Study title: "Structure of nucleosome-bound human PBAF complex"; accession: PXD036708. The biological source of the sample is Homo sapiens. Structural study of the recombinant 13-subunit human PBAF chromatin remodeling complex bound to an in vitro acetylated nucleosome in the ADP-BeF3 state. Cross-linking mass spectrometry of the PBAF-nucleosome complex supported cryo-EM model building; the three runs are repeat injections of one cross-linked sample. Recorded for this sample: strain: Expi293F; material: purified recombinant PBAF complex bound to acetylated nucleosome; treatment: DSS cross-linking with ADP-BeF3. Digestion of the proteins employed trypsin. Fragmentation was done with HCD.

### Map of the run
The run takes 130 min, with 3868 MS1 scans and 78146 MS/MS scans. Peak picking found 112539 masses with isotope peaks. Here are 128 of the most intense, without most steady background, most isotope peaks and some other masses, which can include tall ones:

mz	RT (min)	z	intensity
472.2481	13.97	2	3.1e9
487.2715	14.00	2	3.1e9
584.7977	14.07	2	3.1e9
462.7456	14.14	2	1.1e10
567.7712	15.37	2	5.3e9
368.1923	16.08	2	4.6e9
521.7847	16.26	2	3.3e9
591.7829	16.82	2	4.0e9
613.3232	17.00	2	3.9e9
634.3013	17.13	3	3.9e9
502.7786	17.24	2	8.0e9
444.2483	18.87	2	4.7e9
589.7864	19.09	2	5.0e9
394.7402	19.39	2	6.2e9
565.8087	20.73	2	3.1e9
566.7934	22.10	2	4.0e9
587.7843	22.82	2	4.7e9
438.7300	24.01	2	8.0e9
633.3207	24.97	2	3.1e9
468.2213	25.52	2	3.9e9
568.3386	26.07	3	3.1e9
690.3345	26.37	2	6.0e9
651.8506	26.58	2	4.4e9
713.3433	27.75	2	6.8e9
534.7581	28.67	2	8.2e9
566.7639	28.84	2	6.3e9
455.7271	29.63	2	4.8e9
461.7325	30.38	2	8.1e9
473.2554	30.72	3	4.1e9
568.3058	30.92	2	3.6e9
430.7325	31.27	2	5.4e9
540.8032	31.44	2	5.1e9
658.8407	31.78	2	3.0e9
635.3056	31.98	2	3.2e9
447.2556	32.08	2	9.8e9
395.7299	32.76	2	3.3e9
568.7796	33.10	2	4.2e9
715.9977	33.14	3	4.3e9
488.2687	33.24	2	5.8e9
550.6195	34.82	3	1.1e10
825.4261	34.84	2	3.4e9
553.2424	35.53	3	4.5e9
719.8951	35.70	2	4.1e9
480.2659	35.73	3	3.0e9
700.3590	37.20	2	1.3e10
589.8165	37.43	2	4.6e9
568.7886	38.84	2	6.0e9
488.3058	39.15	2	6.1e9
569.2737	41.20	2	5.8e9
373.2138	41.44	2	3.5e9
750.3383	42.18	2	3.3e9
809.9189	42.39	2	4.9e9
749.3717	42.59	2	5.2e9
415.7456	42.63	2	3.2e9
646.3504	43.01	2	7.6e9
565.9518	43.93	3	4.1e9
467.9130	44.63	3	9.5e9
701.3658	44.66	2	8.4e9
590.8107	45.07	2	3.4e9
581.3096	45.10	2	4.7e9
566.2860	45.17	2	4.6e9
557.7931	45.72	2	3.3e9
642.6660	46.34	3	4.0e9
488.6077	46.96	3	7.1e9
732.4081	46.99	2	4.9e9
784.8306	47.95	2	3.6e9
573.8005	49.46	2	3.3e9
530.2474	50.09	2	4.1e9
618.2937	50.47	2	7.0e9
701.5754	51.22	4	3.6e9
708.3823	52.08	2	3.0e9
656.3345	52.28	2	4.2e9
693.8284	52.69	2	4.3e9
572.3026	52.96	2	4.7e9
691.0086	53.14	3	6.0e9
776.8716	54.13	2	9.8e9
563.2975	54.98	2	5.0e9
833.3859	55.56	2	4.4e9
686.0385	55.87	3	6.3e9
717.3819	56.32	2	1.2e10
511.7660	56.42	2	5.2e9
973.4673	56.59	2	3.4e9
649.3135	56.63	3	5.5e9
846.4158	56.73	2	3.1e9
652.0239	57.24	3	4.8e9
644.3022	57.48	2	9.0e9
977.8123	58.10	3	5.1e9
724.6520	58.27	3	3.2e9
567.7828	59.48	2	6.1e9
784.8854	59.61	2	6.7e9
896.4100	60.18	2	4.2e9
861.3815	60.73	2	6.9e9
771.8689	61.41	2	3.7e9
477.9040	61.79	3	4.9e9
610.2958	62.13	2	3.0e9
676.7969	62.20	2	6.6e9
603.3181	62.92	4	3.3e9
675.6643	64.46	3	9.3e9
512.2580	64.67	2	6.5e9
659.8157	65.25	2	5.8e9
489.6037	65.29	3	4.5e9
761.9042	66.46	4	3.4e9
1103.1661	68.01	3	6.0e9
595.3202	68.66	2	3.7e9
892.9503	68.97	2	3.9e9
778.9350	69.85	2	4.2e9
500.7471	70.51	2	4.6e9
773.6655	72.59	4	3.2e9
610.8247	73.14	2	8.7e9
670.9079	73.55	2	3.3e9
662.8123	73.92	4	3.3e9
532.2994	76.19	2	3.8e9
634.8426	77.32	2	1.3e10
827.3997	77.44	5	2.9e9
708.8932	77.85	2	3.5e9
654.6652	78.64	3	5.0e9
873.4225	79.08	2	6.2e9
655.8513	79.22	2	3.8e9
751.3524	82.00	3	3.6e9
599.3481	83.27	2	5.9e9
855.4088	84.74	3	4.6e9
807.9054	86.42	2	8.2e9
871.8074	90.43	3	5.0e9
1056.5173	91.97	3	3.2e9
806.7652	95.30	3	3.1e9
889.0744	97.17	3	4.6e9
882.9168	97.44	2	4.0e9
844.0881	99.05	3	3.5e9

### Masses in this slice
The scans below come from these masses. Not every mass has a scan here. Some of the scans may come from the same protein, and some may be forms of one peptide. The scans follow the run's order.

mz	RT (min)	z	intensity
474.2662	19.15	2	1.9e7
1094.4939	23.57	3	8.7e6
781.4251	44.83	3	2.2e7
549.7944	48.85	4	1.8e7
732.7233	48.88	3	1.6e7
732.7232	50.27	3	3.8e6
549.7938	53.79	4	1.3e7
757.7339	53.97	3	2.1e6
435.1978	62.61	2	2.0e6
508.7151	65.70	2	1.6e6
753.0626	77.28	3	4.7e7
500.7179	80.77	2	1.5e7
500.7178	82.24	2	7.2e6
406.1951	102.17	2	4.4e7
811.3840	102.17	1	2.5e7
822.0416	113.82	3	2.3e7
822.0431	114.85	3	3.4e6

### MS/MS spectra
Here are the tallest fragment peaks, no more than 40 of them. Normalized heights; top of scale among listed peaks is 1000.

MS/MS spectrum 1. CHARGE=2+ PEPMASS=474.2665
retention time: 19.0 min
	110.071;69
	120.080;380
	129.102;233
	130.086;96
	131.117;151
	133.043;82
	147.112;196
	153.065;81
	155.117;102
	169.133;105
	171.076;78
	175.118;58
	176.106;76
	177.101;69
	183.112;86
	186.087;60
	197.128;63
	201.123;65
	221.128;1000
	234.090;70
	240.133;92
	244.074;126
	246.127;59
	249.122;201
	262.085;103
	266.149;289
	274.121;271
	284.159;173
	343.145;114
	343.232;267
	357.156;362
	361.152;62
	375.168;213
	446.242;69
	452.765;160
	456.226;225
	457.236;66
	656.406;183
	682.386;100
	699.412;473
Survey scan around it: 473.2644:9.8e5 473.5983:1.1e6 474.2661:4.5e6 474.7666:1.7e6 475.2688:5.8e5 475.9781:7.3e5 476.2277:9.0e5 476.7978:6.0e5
Annotated peaks: 120.080 -> Imm-F, 129.102 -> y1-H2O, 130.086 -> y1-NH3, 147.112 -> y1, 169.133 -> PV-CO internal, 186.087 -> GQ internal, 197.128 -> PV internal, 221.128 -> a2, 249.122 -> b2, 343.232 -> y3, 682.386 -> y6-NH3, 699.412 -> y6
Proposed peptide: TFGQK[Carbamyl]PVK [long shot]
Protein: SWI/SNF-related matrix-associated actin-dependent regulator of chromatin subfamily B member 1 (SMARCB1, Q12824), if the peptide is right

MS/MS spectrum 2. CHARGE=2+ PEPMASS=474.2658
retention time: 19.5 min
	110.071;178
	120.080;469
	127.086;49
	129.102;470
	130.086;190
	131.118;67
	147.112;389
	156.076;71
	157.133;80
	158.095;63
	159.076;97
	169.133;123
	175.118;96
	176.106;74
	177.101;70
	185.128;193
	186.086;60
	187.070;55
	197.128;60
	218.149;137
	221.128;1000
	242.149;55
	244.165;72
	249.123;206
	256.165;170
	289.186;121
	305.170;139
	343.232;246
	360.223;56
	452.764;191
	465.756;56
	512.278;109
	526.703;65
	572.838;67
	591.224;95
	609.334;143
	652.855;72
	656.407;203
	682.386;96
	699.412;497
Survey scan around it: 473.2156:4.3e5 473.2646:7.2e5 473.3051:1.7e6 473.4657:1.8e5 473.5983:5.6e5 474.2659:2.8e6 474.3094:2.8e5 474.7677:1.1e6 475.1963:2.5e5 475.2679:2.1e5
Annotated peaks: 120.080 -> Imm-F, 129.102 -> y1-H2O, 130.086 -> y1-NH3, 147.112 -> y1, 169.133 -> PV-CO internal, 186.086 -> GQ internal, 197.128 -> PV internal, 221.128 -> a2, 249.123 -> b2, 343.232 -> y3, 465.756 -> precursor-NH3++, 682.386 -> y6-NH3, 699.412 -> y6
Proposed peptide: TFGQK[Carbamyl]PVK [long shot]
Protein: SWI/SNF-related matrix-associated actin-dependent regulator of chromatin subfamily B member 1 (SMARCB1, Q12824), if the peptide is right

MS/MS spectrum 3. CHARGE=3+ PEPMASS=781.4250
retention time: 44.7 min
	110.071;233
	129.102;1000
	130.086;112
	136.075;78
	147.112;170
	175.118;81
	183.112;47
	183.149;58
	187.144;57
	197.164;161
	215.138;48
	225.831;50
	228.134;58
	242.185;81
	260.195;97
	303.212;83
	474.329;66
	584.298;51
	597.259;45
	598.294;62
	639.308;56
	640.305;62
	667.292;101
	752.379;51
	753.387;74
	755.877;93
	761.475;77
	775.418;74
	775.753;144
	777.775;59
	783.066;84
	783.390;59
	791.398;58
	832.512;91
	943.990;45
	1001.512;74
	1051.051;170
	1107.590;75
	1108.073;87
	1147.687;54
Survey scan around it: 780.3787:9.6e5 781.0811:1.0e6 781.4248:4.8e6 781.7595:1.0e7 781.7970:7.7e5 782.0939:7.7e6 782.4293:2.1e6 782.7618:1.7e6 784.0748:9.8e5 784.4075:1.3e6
Annotated peaks: 110.071 -> Imm-H, 129.102 -> y1-H2O, 130.086 -> y1-NH3, 136.075 -> Imm-Y, 147.112 -> y1, 187.144 -> y3++, 215.138 -> TL internal, 242.185 -> b2, 260.195 -> y2, 474.329 -> y4, 598.294 -> b11++, 640.305 -> b12-NH3++, 755.877 -> b14++, 761.475 -> y7, 775.418 -> precursor-H2O+++, 775.753 -> precursor-NH3+++, 791.398 -> b15++, 832.512 -> y8, 1001.512 -> y19++, 1051.051 -> y20++, 1107.590 -> y21++, 1147.687 -> y11
Proposed peptide: KIVASSHDHGYTTLATSVTLLK [very likely]
Protein: a variant or close relative of SWI/SNF-related matrix-associated actin-dependent regulator of chromatin subfamily B member 1 (SMARCB1, Q12824)

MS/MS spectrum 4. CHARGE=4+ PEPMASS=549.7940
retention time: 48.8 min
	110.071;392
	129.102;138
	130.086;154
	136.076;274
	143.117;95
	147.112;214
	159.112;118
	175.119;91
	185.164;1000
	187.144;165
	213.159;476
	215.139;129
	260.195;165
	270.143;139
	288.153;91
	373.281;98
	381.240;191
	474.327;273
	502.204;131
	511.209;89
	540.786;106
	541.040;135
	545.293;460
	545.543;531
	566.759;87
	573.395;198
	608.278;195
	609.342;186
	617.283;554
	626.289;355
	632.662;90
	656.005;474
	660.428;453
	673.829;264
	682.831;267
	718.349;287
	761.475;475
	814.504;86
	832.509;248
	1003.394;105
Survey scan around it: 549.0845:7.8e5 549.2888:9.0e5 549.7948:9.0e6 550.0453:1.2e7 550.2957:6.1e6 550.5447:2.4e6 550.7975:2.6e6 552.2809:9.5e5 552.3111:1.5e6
Annotated peaks: 110.071 -> Imm-H, 129.102 -> y1-H2O, 130.086 -> y1-NH3, 136.076 -> Imm-Y, 147.112 -> y1, 185.164 -> a2, 187.144 -> y3++, 213.159 -> b2, 215.139 -> TL internal, 260.195 -> y2, 270.143 -> TSV-H2O internal, 288.153 -> TSV internal, 373.281 -> y3, 381.240 -> y7++, 474.327 -> y4, 545.293 -> precursor-H2O++++, 545.543 -> precursor-NH3++++, 566.759 -> b11-H2O++, 573.395 -> y5, 617.283 -> b12-H2O++, 626.289 -> b12++, 660.428 -> y6, 673.829 -> b13-H2O++, 682.831 -> b13++, 718.349 -> b14++, 761.475 -> y7, 814.504 -> y8-H2O, 832.509 -> y8
Proposed peptide: IVASSHD[Dehydrated]HGYTTLATSVTLLK [long shot]; else IVASSHDHGYT[Dehydrated]TLATSVTLLK [long shot]; else IVASSHDHGYTT[Dehydrated]LATSVTLLK [long shot]; else IVAS[Dehydrated]SHDHGYTTLATSVTLLK [long shot]
The site of the modification is ambiguous.
Protein: a variant or close relative of SWI/SNF-related matrix-associated actin-dependent regulator of chromatin subfamily B member 1 (SMARCB1, Q12824), if the peptide is right

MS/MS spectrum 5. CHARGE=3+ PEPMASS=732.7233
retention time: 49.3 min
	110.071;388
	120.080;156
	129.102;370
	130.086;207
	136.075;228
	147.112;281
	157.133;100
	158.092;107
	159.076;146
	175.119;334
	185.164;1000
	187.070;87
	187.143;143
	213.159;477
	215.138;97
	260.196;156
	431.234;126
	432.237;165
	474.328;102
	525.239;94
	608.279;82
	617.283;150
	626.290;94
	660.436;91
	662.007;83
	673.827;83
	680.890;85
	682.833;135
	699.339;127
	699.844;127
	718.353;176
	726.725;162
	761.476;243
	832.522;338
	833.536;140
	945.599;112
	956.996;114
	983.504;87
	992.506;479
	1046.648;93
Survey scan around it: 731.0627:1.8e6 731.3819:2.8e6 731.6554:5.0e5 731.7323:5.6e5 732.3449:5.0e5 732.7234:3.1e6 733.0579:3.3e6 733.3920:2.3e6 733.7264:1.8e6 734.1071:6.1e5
Annotated peaks: 110.071 -> Imm-H, 129.102 -> y1-H2O, 130.086 -> y1-NH3, 136.075 -> Imm-Y, 147.112 -> y1, 159.076 -> AS internal, 185.164 -> a2, 187.143 -> y3++, 213.159 -> b2, 215.138 -> TL internal, 260.196 -> y2, 474.328 -> y4, 525.239 -> b10++, 617.283 -> b12-H2O++, 626.290 -> b12++, 660.436 -> y6, 662.007 -> y19+++, 673.827 -> b13-H2O++, 682.833 -> b13++, 718.353 -> b14++, 726.725 -> precursor-H2O+++, 761.476 -> y7, 832.522 -> y8, 945.599 -> y9, 956.996 -> y18++, 983.504 -> y19-H2O++, 992.506 -> y19++, 1046.648 -> y10
Proposed peptide: IVASSHD[Dehydrated]HGYTTLATSVTLLK [long shot]; else IVAS[Dehydrated]SHDHGYTTLATSVTLLK [long shot]; else IVASS[Dehydrated]HDHGYTTLATSVTLLK [long shot]; else IVASSHDHGYT[Dehydrated]TLATSVTLLK [long shot]
The site of the modification is ambiguous.
Protein: a variant or close relative of SWI/SNF-related matrix-associated actin-dependent regulator of chromatin subfamily B member 1 (SMARCB1, Q12824)

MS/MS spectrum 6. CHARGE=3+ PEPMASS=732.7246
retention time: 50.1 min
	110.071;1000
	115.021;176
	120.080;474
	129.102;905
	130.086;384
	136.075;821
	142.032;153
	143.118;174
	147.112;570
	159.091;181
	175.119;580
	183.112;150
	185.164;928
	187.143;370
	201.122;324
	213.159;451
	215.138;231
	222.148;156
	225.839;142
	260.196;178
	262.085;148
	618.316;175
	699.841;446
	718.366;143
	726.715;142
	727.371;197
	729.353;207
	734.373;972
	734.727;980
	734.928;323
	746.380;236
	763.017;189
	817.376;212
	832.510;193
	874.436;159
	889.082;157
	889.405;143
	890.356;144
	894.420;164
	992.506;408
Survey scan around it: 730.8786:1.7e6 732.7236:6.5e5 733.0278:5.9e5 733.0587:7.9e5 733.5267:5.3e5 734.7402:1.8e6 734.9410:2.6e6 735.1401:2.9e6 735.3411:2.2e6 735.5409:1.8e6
Annotated peaks: 110.071 -> Imm-H, 129.102 -> y1-H2O, 130.086 -> y1-NH3, 136.075 -> Imm-Y, 147.112 -> y1, 185.164 -> a2, 187.143 -> y3++, 213.159 -> b2, 260.196 -> y2, 726.715 -> precursor-H2O+++, 832.510 -> y8, 992.506 -> y19++
Proposed peptide: IVASSHD[Dehydrated]HGYTTLATSVTLLK [long shot]; else IVASSHDHGYT[Dehydrated]TLATSVTLLK [long shot]; else IVASSHDHGYTT[Dehydrated]LATSVTLLK [long shot]; else IVAS[Dehydrated]SHDHGYTTLATSVTLLK [long shot]
The site of the modification is ambiguous.
Protein: a variant or close relative of SWI/SNF-related matrix-associated actin-dependent regulator of chromatin subfamily B member 1 (SMARCB1, Q12824), if the peptide is right

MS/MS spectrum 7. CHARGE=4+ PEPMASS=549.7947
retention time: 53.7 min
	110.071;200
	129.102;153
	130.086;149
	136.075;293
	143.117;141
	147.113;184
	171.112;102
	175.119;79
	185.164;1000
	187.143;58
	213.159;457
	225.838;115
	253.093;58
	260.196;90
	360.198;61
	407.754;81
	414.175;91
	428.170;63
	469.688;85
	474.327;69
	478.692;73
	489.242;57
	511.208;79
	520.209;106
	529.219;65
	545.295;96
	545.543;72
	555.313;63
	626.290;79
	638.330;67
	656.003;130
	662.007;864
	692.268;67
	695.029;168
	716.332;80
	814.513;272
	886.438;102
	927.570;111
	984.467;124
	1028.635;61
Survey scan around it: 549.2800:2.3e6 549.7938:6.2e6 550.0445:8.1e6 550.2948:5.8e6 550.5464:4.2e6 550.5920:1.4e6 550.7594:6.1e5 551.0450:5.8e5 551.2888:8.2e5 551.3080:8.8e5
Annotated peaks: 110.071 -> Imm-H, 129.102 -> y1-H2O, 130.086 -> y1-NH3, 136.075 -> Imm-Y, 143.117 -> VA-CO internal, 147.113 -> y1, 171.112 -> VA internal, 185.164 -> a2, 187.143 -> y3++, 213.159 -> b2, 253.093 -> HD internal, 260.196 -> y2, 407.754 -> y8++, 474.327 -> y4, 545.295 -> precursor-H2O++++, 545.543 -> precursor-NH3++++, 626.290 -> b12-H2O++, 638.330 -> y18+++, 662.007 -> y19+++, 695.029 -> y20+++, 1028.635 -> y10
Proposed peptide: IVASSHDHGYTTLAT[Dehydrated]SVTLLK [toss-up]; else IVASSHDHGYTTLATS[Dehydrated]VTLLK [long shot]; else IVASSHDHGYTT[Dehydrated]LATSVTLLK [long shot]
The site of the modification is ambiguous.
Protein: a variant or close relative of SWI/SNF-related matrix-associated actin-dependent regulator of chromatin subfamily B member 1 (SMARCB1, Q12824), if the peptide is right

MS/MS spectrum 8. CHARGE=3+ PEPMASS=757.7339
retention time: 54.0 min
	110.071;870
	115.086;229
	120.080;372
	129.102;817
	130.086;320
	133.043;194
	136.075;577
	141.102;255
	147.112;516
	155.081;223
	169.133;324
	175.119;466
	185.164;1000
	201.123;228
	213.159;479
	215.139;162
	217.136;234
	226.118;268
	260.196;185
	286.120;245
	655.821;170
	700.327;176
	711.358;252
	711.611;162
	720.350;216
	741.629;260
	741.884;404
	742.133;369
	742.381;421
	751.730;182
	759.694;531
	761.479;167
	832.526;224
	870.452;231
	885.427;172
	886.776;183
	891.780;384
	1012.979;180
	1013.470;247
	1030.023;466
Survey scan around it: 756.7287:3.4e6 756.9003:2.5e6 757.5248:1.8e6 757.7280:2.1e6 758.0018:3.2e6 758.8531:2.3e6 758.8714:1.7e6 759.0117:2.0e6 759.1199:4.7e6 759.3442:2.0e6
Annotated peaks: 110.071 -> Imm-H, 129.102 -> y1-H2O, 130.086 -> y1-NH3, 136.075 -> Imm-Y, 147.112 -> y1, 185.164 -> a2, 213.159 -> b2, 260.196 -> y2, 720.350 -> b13++, 751.730 -> precursor-H2O+++, 761.479 -> y7, 1030.023 -> y19++
Proposed peptide: IVASSH[Carbamidomethyl]DHGYTTLATSVTLLK [long shot]; else IVASSHDH[Carbamidomethyl]GYTTLATSVTLLK [long shot]
The site of the modification is ambiguous.
Protein: a variant or close relative of SWI/SNF-related matrix-associated actin-dependent regulator of chromatin subfamily B member 1 (SMARCB1, Q12824), if the peptide is right

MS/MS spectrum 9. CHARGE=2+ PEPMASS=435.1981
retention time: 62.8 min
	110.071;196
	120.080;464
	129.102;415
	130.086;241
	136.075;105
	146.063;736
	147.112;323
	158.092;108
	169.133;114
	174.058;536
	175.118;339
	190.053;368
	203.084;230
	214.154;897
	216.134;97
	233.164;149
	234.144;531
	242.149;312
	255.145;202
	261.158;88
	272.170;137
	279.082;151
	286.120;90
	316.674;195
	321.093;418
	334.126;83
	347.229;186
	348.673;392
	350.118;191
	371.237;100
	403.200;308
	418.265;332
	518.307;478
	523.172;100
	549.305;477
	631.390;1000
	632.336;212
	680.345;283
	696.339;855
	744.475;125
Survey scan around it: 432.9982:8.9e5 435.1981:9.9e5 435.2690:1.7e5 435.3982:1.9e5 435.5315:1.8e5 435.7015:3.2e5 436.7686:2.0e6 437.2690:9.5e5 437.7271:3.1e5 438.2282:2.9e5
Annotated peaks: 129.102 -> y1-H2O, 130.086 -> y1-NH3, 146.063 -> a1, 147.112 -> y1, 174.058 -> b1, 203.084 -> MA internal, 216.134 -> y2-H2O, 234.144 -> y2, 279.082 -> M[Oxidation]M internal, 316.674 -> y6-CH4SO++, 321.093 -> b2, 347.229 -> y3, 348.673 -> y6++, 350.118 -> M[Oxidation]MA internal, 403.200 -> precursor-CH4SO++, 418.265 -> y4, 523.172 -> b4, 549.305 -> y5, 696.339 -> y6
Proposed peptide: [Acetyl]-MM[Oxidation]MALSK [toss-up]; else [Acetyl]-M[Oxidation]MMALSK [toss-up]
The site of the modification is ambiguous.
Protein: SWI/SNF-related matrix-associated actin-dependent regulator of chromatin subfamily B member 1 (SMARCB1, Q12824)

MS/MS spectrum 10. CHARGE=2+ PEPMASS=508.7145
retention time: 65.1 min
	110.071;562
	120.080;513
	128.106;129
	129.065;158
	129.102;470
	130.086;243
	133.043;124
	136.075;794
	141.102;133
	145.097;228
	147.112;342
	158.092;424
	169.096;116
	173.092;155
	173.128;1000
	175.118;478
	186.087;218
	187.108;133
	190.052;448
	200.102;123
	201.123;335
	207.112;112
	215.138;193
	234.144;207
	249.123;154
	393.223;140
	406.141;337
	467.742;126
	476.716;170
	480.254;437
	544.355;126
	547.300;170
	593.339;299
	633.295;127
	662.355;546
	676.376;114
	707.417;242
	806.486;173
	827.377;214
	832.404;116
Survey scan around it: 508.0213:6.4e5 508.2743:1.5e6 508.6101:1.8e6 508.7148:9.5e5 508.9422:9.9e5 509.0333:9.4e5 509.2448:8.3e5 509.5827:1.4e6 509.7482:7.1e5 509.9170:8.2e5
Annotated peaks: 129.102 -> y1-H2O, 130.086 -> y1-NH3, 147.112 -> y1, 190.052 -> b1, 201.123 -> y4-NH3++, 234.144 -> y2, 476.716 -> precursor-CH4SO++, 547.300 -> y5-H2O, 827.377 -> y7
Proposed peptide: [Acetyl]-M[Oxidation]MMM[Oxidation]ALSK [toss-up]; else [Acetyl]-M[Oxidation]MM[Oxidation]MALSK [long shot]; else [Acetyl]-M[Oxidation]M[Oxidation]MMALSK [long shot]
The site of the modification is ambiguous.
Protein: SWI/SNF-related matrix-associated actin-dependent regulator of chromatin subfamily B member 1 (SMARCB1, Q12824)

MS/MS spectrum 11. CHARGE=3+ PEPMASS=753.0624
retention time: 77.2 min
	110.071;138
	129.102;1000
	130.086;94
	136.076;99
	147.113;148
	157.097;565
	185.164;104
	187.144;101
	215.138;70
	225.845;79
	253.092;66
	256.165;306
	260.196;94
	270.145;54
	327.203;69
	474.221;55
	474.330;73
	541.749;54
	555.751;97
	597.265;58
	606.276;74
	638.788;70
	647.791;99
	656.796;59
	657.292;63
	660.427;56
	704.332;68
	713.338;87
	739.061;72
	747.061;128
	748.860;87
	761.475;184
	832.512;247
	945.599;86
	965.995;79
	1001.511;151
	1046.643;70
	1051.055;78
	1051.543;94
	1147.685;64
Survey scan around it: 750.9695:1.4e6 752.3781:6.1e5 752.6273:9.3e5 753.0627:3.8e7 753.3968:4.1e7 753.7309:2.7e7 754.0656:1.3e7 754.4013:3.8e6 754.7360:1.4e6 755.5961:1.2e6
Against scan 3, the neutral mass is about 85.09 Da lighter. Shared peaks include that scan's y2, y3++, y4, y7, y8, y11, y19++ and y20++. Shifted by that mass, divided by the ion's charge: that scan's b2 to 157.097 (b1 here), b11++ to 555.751 (b10++ here), b14++ to 713.338 (b13++ here), b15++ to 748.860 (b14++ here).
Annotated peaks: 110.071 -> Imm-H, 129.102 -> a1, 130.086 -> y1-NH3, 136.076 -> Imm-Y, 147.113 -> y1, 157.097 -> b1, 187.144 -> y3++, 215.138 -> TL internal, 253.092 -> HD internal, 256.165 -> b2, 260.196 -> y2, 327.203 -> b3, 474.221 -> b9++, 474.330 -> y4, 555.751 -> b10++, 597.265 -> b11-H2O++, 606.276 -> b11++, 647.791 -> b12-H2O++, 656.796 -> b12++, 657.292 -> b12++ 13C, 660.427 -> y6, 704.332 -> b13-H2O++, 713.338 -> b13++, 747.061 -> precursor-H2O+++, 748.860 -> b14++, 761.475 -> y7, 832.512 -> y8, 945.599 -> y9, 965.995 -> y18++, 1001.511 -> y19++, 1046.643 -> y10, 1051.055 -> y20++, 1147.685 -> y11
Proposed peptide: [Carbamyl]-IVASSHDHGYTTLATSVTLLK [very likely]
Protein: a variant or close relative of SWI/SNF-related matrix-associated actin-dependent regulator of chromatin subfamily B member 1 (SMARCB1, Q12824)

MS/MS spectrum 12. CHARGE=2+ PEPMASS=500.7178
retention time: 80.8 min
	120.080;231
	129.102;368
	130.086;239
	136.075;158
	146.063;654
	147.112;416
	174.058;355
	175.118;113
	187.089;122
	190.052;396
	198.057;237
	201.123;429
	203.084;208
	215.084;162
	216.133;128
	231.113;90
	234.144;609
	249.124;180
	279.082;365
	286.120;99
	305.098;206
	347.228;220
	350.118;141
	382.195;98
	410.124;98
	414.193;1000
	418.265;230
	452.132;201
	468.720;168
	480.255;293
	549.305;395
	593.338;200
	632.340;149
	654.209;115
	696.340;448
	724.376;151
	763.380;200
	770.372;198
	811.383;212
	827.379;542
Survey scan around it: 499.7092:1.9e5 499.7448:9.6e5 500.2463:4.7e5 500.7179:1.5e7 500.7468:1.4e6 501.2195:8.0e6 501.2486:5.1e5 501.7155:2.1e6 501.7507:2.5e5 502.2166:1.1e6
Annotated peaks: 129.102 -> y1-H2O, 130.086 -> y1-NH3, 146.063 -> a1, 147.112 -> y1, 174.058 -> b1, 201.123 -> y4-NH3++, 203.084 -> MA internal, 216.133 -> y2-H2O, 234.144 -> y2, 279.082 -> MM[Oxidation] internal, 305.098 -> b2, 347.228 -> y3, 350.118 -> M[Oxidation]MA internal, 382.195 -> y7-CH4SO++, 410.124 -> MM[Oxidation]M internal, 414.193 -> y7++, 418.265 -> y4, 452.132 -> b3, 468.720 -> precursor-CH4SO++, 549.305 -> y5, 632.340 -> y6-CH4SO, 654.209 -> b5, 696.340 -> y6, 763.380 -> y7-CH4SO, 827.379 -> y7
Proposed peptide: [Acetyl]-MMM[Oxidation]MALSK [near certain]
Protein: SWI/SNF-related matrix-associated actin-dependent regulator of chromatin subfamily B member 1 (SMARCB1, Q12824)

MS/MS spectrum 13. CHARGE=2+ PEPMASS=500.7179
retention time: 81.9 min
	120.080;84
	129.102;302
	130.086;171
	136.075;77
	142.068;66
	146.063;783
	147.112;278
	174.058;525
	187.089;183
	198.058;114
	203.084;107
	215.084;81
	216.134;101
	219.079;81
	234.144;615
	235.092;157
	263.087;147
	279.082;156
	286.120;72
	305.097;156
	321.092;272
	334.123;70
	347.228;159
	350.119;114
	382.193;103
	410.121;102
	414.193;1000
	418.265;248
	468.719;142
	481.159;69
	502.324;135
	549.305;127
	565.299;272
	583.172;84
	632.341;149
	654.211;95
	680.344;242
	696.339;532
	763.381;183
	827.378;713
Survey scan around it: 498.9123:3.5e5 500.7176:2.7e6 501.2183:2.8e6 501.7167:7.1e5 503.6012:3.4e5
Annotated peaks: 129.102 -> y1-H2O, 130.086 -> y1-NH3, 146.063 -> a1, 147.112 -> y1, 174.058 -> b1, 216.134 -> y2-H2O, 219.079 -> M[Oxidation]A internal, 234.144 -> y2, 235.092 -> MM-CO internal, 263.087 -> MM internal, 279.082 -> MM[Oxidation] internal, 305.097 -> b2, 347.228 -> y3, 350.119 -> MM[Oxidation]A internal, 382.193 -> y7-CH4SO++, 410.121 -> MMM[Oxidation] internal, 414.193 -> y7++, 418.265 -> y4, 468.719 -> precursor-CH4SO++, 481.159 -> MMM[Oxidation]A internal, 565.299 -> y5, 583.172 -> b4, 632.341 -> y6-CH4SO, 654.211 -> b5, 696.339 -> y6, 763.381 -> y7-CH4SO, 827.378 -> y7
Proposed peptide: [Acetyl]-MMMM[Oxidation]ALSK [long shot]; else [Acetyl]-MM[Oxidation]MMALSK [long shot]; else [Acetyl]-MMM[Oxidation]MALSK [long shot]
The site of the modification is ambiguous.
Protein: SWI/SNF-related matrix-associated actin-dependent regulator of chromatin subfamily B member 1 (SMARCB1, Q12824)

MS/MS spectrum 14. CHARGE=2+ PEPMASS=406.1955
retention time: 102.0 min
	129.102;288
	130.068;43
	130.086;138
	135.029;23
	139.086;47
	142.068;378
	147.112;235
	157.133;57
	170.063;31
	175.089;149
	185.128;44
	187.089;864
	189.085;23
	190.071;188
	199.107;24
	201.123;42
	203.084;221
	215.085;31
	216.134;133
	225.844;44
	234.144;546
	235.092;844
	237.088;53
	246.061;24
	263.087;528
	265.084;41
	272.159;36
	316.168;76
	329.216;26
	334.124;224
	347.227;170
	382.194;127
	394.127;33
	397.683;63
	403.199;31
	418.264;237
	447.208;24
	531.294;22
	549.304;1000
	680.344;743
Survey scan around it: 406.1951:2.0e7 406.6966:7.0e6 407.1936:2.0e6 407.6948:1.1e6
Relative to scan 12, this peptide measures about 189.04 Da lighter. Recurring here: scan 12's y1, y2, y3, y4 and y5. Moved by the same mass: scan 12's b3 to 263.087 (b2 here).
Annotated peaks: 129.102 -> y1-H2O, 130.086 -> y1-NH3, 147.112 -> y1, 157.133 -> AL-CO internal, 175.089 -> MA-CO internal, 185.128 -> AL internal, 201.123 -> y4-NH3++, 203.084 -> MA internal, 216.134 -> y2-H2O, 234.144 -> y2, 235.092 -> a2, 263.087 -> b2, 272.159 -> ALS internal, 316.168 -> MAL internal, 329.216 -> y3-H2O, 334.124 -> MMA internal, 347.227 -> y3, 394.127 -> b3, 397.683 -> precursor-NH3++, 403.199 -> MALS internal, 418.264 -> y4, 447.208 -> MMAL internal, 531.294 -> y5-H2O, 549.304 -> y5, 680.344 -> y6
Proposed peptide: MMMALSK [near certain]
Protein: SWI/SNF-related matrix-associated actin-dependent regulator of chromatin subfamily B member 1 (SMARCB1, Q12824)

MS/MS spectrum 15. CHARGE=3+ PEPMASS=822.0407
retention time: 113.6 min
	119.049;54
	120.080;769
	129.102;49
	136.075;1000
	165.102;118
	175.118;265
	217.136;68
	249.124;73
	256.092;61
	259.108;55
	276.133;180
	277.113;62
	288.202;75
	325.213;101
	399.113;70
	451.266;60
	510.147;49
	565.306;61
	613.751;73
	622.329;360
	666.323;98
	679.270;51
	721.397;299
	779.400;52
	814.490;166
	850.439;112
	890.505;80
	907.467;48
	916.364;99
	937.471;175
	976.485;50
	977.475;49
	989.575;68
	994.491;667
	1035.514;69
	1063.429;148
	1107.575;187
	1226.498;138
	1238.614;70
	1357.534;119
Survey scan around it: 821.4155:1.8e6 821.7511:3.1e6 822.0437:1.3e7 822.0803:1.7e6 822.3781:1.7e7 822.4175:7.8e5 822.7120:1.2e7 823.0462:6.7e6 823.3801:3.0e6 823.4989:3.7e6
Annotated peaks: 120.080 -> Imm-F, 136.075 -> Imm-Y, 175.118 -> y1, 259.108 -> b2-NH3, 276.133 -> b2, 288.202 -> y2, 399.113 -> ED[Dehydrated]DG internal, 451.266 -> y3, 565.306 -> y4, 622.329 -> y5, 721.397 -> y6, 850.439 -> y7, 916.364 -> b8, 937.471 -> y8, 976.485 -> y9-H2O, 994.491 -> y9, 1063.429 -> b9, 1107.575 -> y10, 1226.498 -> b10, 1238.614 -> y11, 1357.534 -> b11
Proposed peptide: FQLED[Dehydrated]DGEFYMIGSEVGNYLR [long shot]; else FQLEDD[Dehydrated]GEFYMIGSEVGNYLR [long shot]; else FQLEDDGE[Dehydrated]FYMIGSEVGNYLR [long shot]; else FQLE[Dehydrated]DDGEFYMIGSEVGNYLR [long shot]
The site of the modification is ambiguous.
Protein: SWI/SNF-related matrix-associated actin-dependent regulator of chromatin subfamily B member 1 (SMARCB1, Q12824)

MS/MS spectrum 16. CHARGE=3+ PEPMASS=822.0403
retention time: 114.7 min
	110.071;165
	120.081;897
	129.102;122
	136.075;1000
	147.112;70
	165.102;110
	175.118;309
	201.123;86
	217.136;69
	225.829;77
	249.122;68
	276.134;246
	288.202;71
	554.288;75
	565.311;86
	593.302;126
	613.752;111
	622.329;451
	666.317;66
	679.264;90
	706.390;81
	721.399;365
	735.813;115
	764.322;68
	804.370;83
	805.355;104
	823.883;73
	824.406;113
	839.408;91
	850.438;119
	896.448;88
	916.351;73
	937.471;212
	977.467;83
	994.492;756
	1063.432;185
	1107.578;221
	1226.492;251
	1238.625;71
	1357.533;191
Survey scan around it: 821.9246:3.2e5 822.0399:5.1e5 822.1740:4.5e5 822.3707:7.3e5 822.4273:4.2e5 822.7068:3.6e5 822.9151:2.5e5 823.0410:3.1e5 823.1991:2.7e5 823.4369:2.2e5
Annotated peaks: 120.081 -> Imm-F, 136.075 -> Imm-Y, 175.118 -> y1, 276.134 -> b2, 288.202 -> y2, 554.288 -> y10++, 565.311 -> y4, 622.329 -> y5, 721.399 -> y6, 839.408 -> y14++, 850.438 -> y7, 937.471 -> y8, 977.467 -> y9-NH3, 994.492 -> y9, 1063.432 -> b9, 1107.578 -> y10, 1226.492 -> b10, 1238.625 -> y11, 1357.533 -> b11
Proposed peptide: FQLED[Dehydrated]DGEFYMIGSEVGNYLR [long shot]; else FQLEDD[Dehydrated]GEFYMIGSEVGNYLR [long shot]; else FQLE[Dehydrated]DDGEFYMIGSEVGNYLR [long shot]; else FQLEDDGE[Dehydrated]FYMIGSEVGNYLR [long shot]
The site of the modification is ambiguous.
Protein: SWI/SNF-related matrix-associated actin-dependent regulator of chromatin subfamily B member 1 (SMARCB1, Q12824)

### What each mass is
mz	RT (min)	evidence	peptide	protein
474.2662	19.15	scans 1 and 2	TFGQK[Carbamyl]PVK (only a guess)	SMARCB1, if the peptide is right
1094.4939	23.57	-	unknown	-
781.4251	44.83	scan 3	KIVASSHDHGYTTLATSVTLLK	a variant or close relative of SMARCB1
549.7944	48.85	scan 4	IVASSHD[Dehydrated]HGYTTLATSVTLLK (only a guess)	a variant or close relative of SMARCB1, if the peptide is right
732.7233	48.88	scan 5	IVASSHD[Dehydrated]HGYTTLATSVTLLK (site uncertain)	a variant or close relative of SMARCB1
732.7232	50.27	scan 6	IVASSHD[Dehydrated]HGYTTLATSVTLLK (only a guess)	a variant or close relative of SMARCB1, if the peptide is right
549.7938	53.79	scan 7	IVASSHDHGYTTLAT[Dehydrated]SVTLLK (only a guess)	a variant or close relative of SMARCB1, if the peptide is right
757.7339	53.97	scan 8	IVASSH[Carbamidomethyl]DHGYTTLATSVTLLK (only a guess)	a variant or close relative of SMARCB1, if the peptide is right
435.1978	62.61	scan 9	[Acetyl]-MM[Oxidation]MALSK (site uncertain)	SMARCB1
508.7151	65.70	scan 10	[Acetyl]-M[Oxidation]MMM[Oxidation]ALSK (site uncertain)	SMARCB1
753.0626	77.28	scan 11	[Carbamyl]-IVASSHDHGYTTLATSVTLLK	a variant or close relative of SMARCB1
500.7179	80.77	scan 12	[Acetyl]-MMM[Oxidation]MALSK	SMARCB1
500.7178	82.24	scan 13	[Acetyl]-MMMM[Oxidation]ALSK (site uncertain)	SMARCB1
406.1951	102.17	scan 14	MMMALSK	SMARCB1
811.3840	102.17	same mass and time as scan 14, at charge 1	MMMALSK	SMARCB1
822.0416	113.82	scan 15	FQLED[Dehydrated]DGEFYMIGSEVGNYLR (site uncertain)	SMARCB1
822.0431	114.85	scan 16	FQLED[Dehydrated]DGEFYMIGSEVGNYLR (site uncertain)	SMARCB1

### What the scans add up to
- Scans 3, 5, 9, 10, 11, 12, 13, 14, 15 and 16: 5 peptides of SWI/SNF-related matrix-associated actin-dependent regulator of chromatin subfamily B member 1 (SMARCB1, Q12824) or of its close relatives. Scans 1, 2, 4, 6, 7 and 8 may belong here too.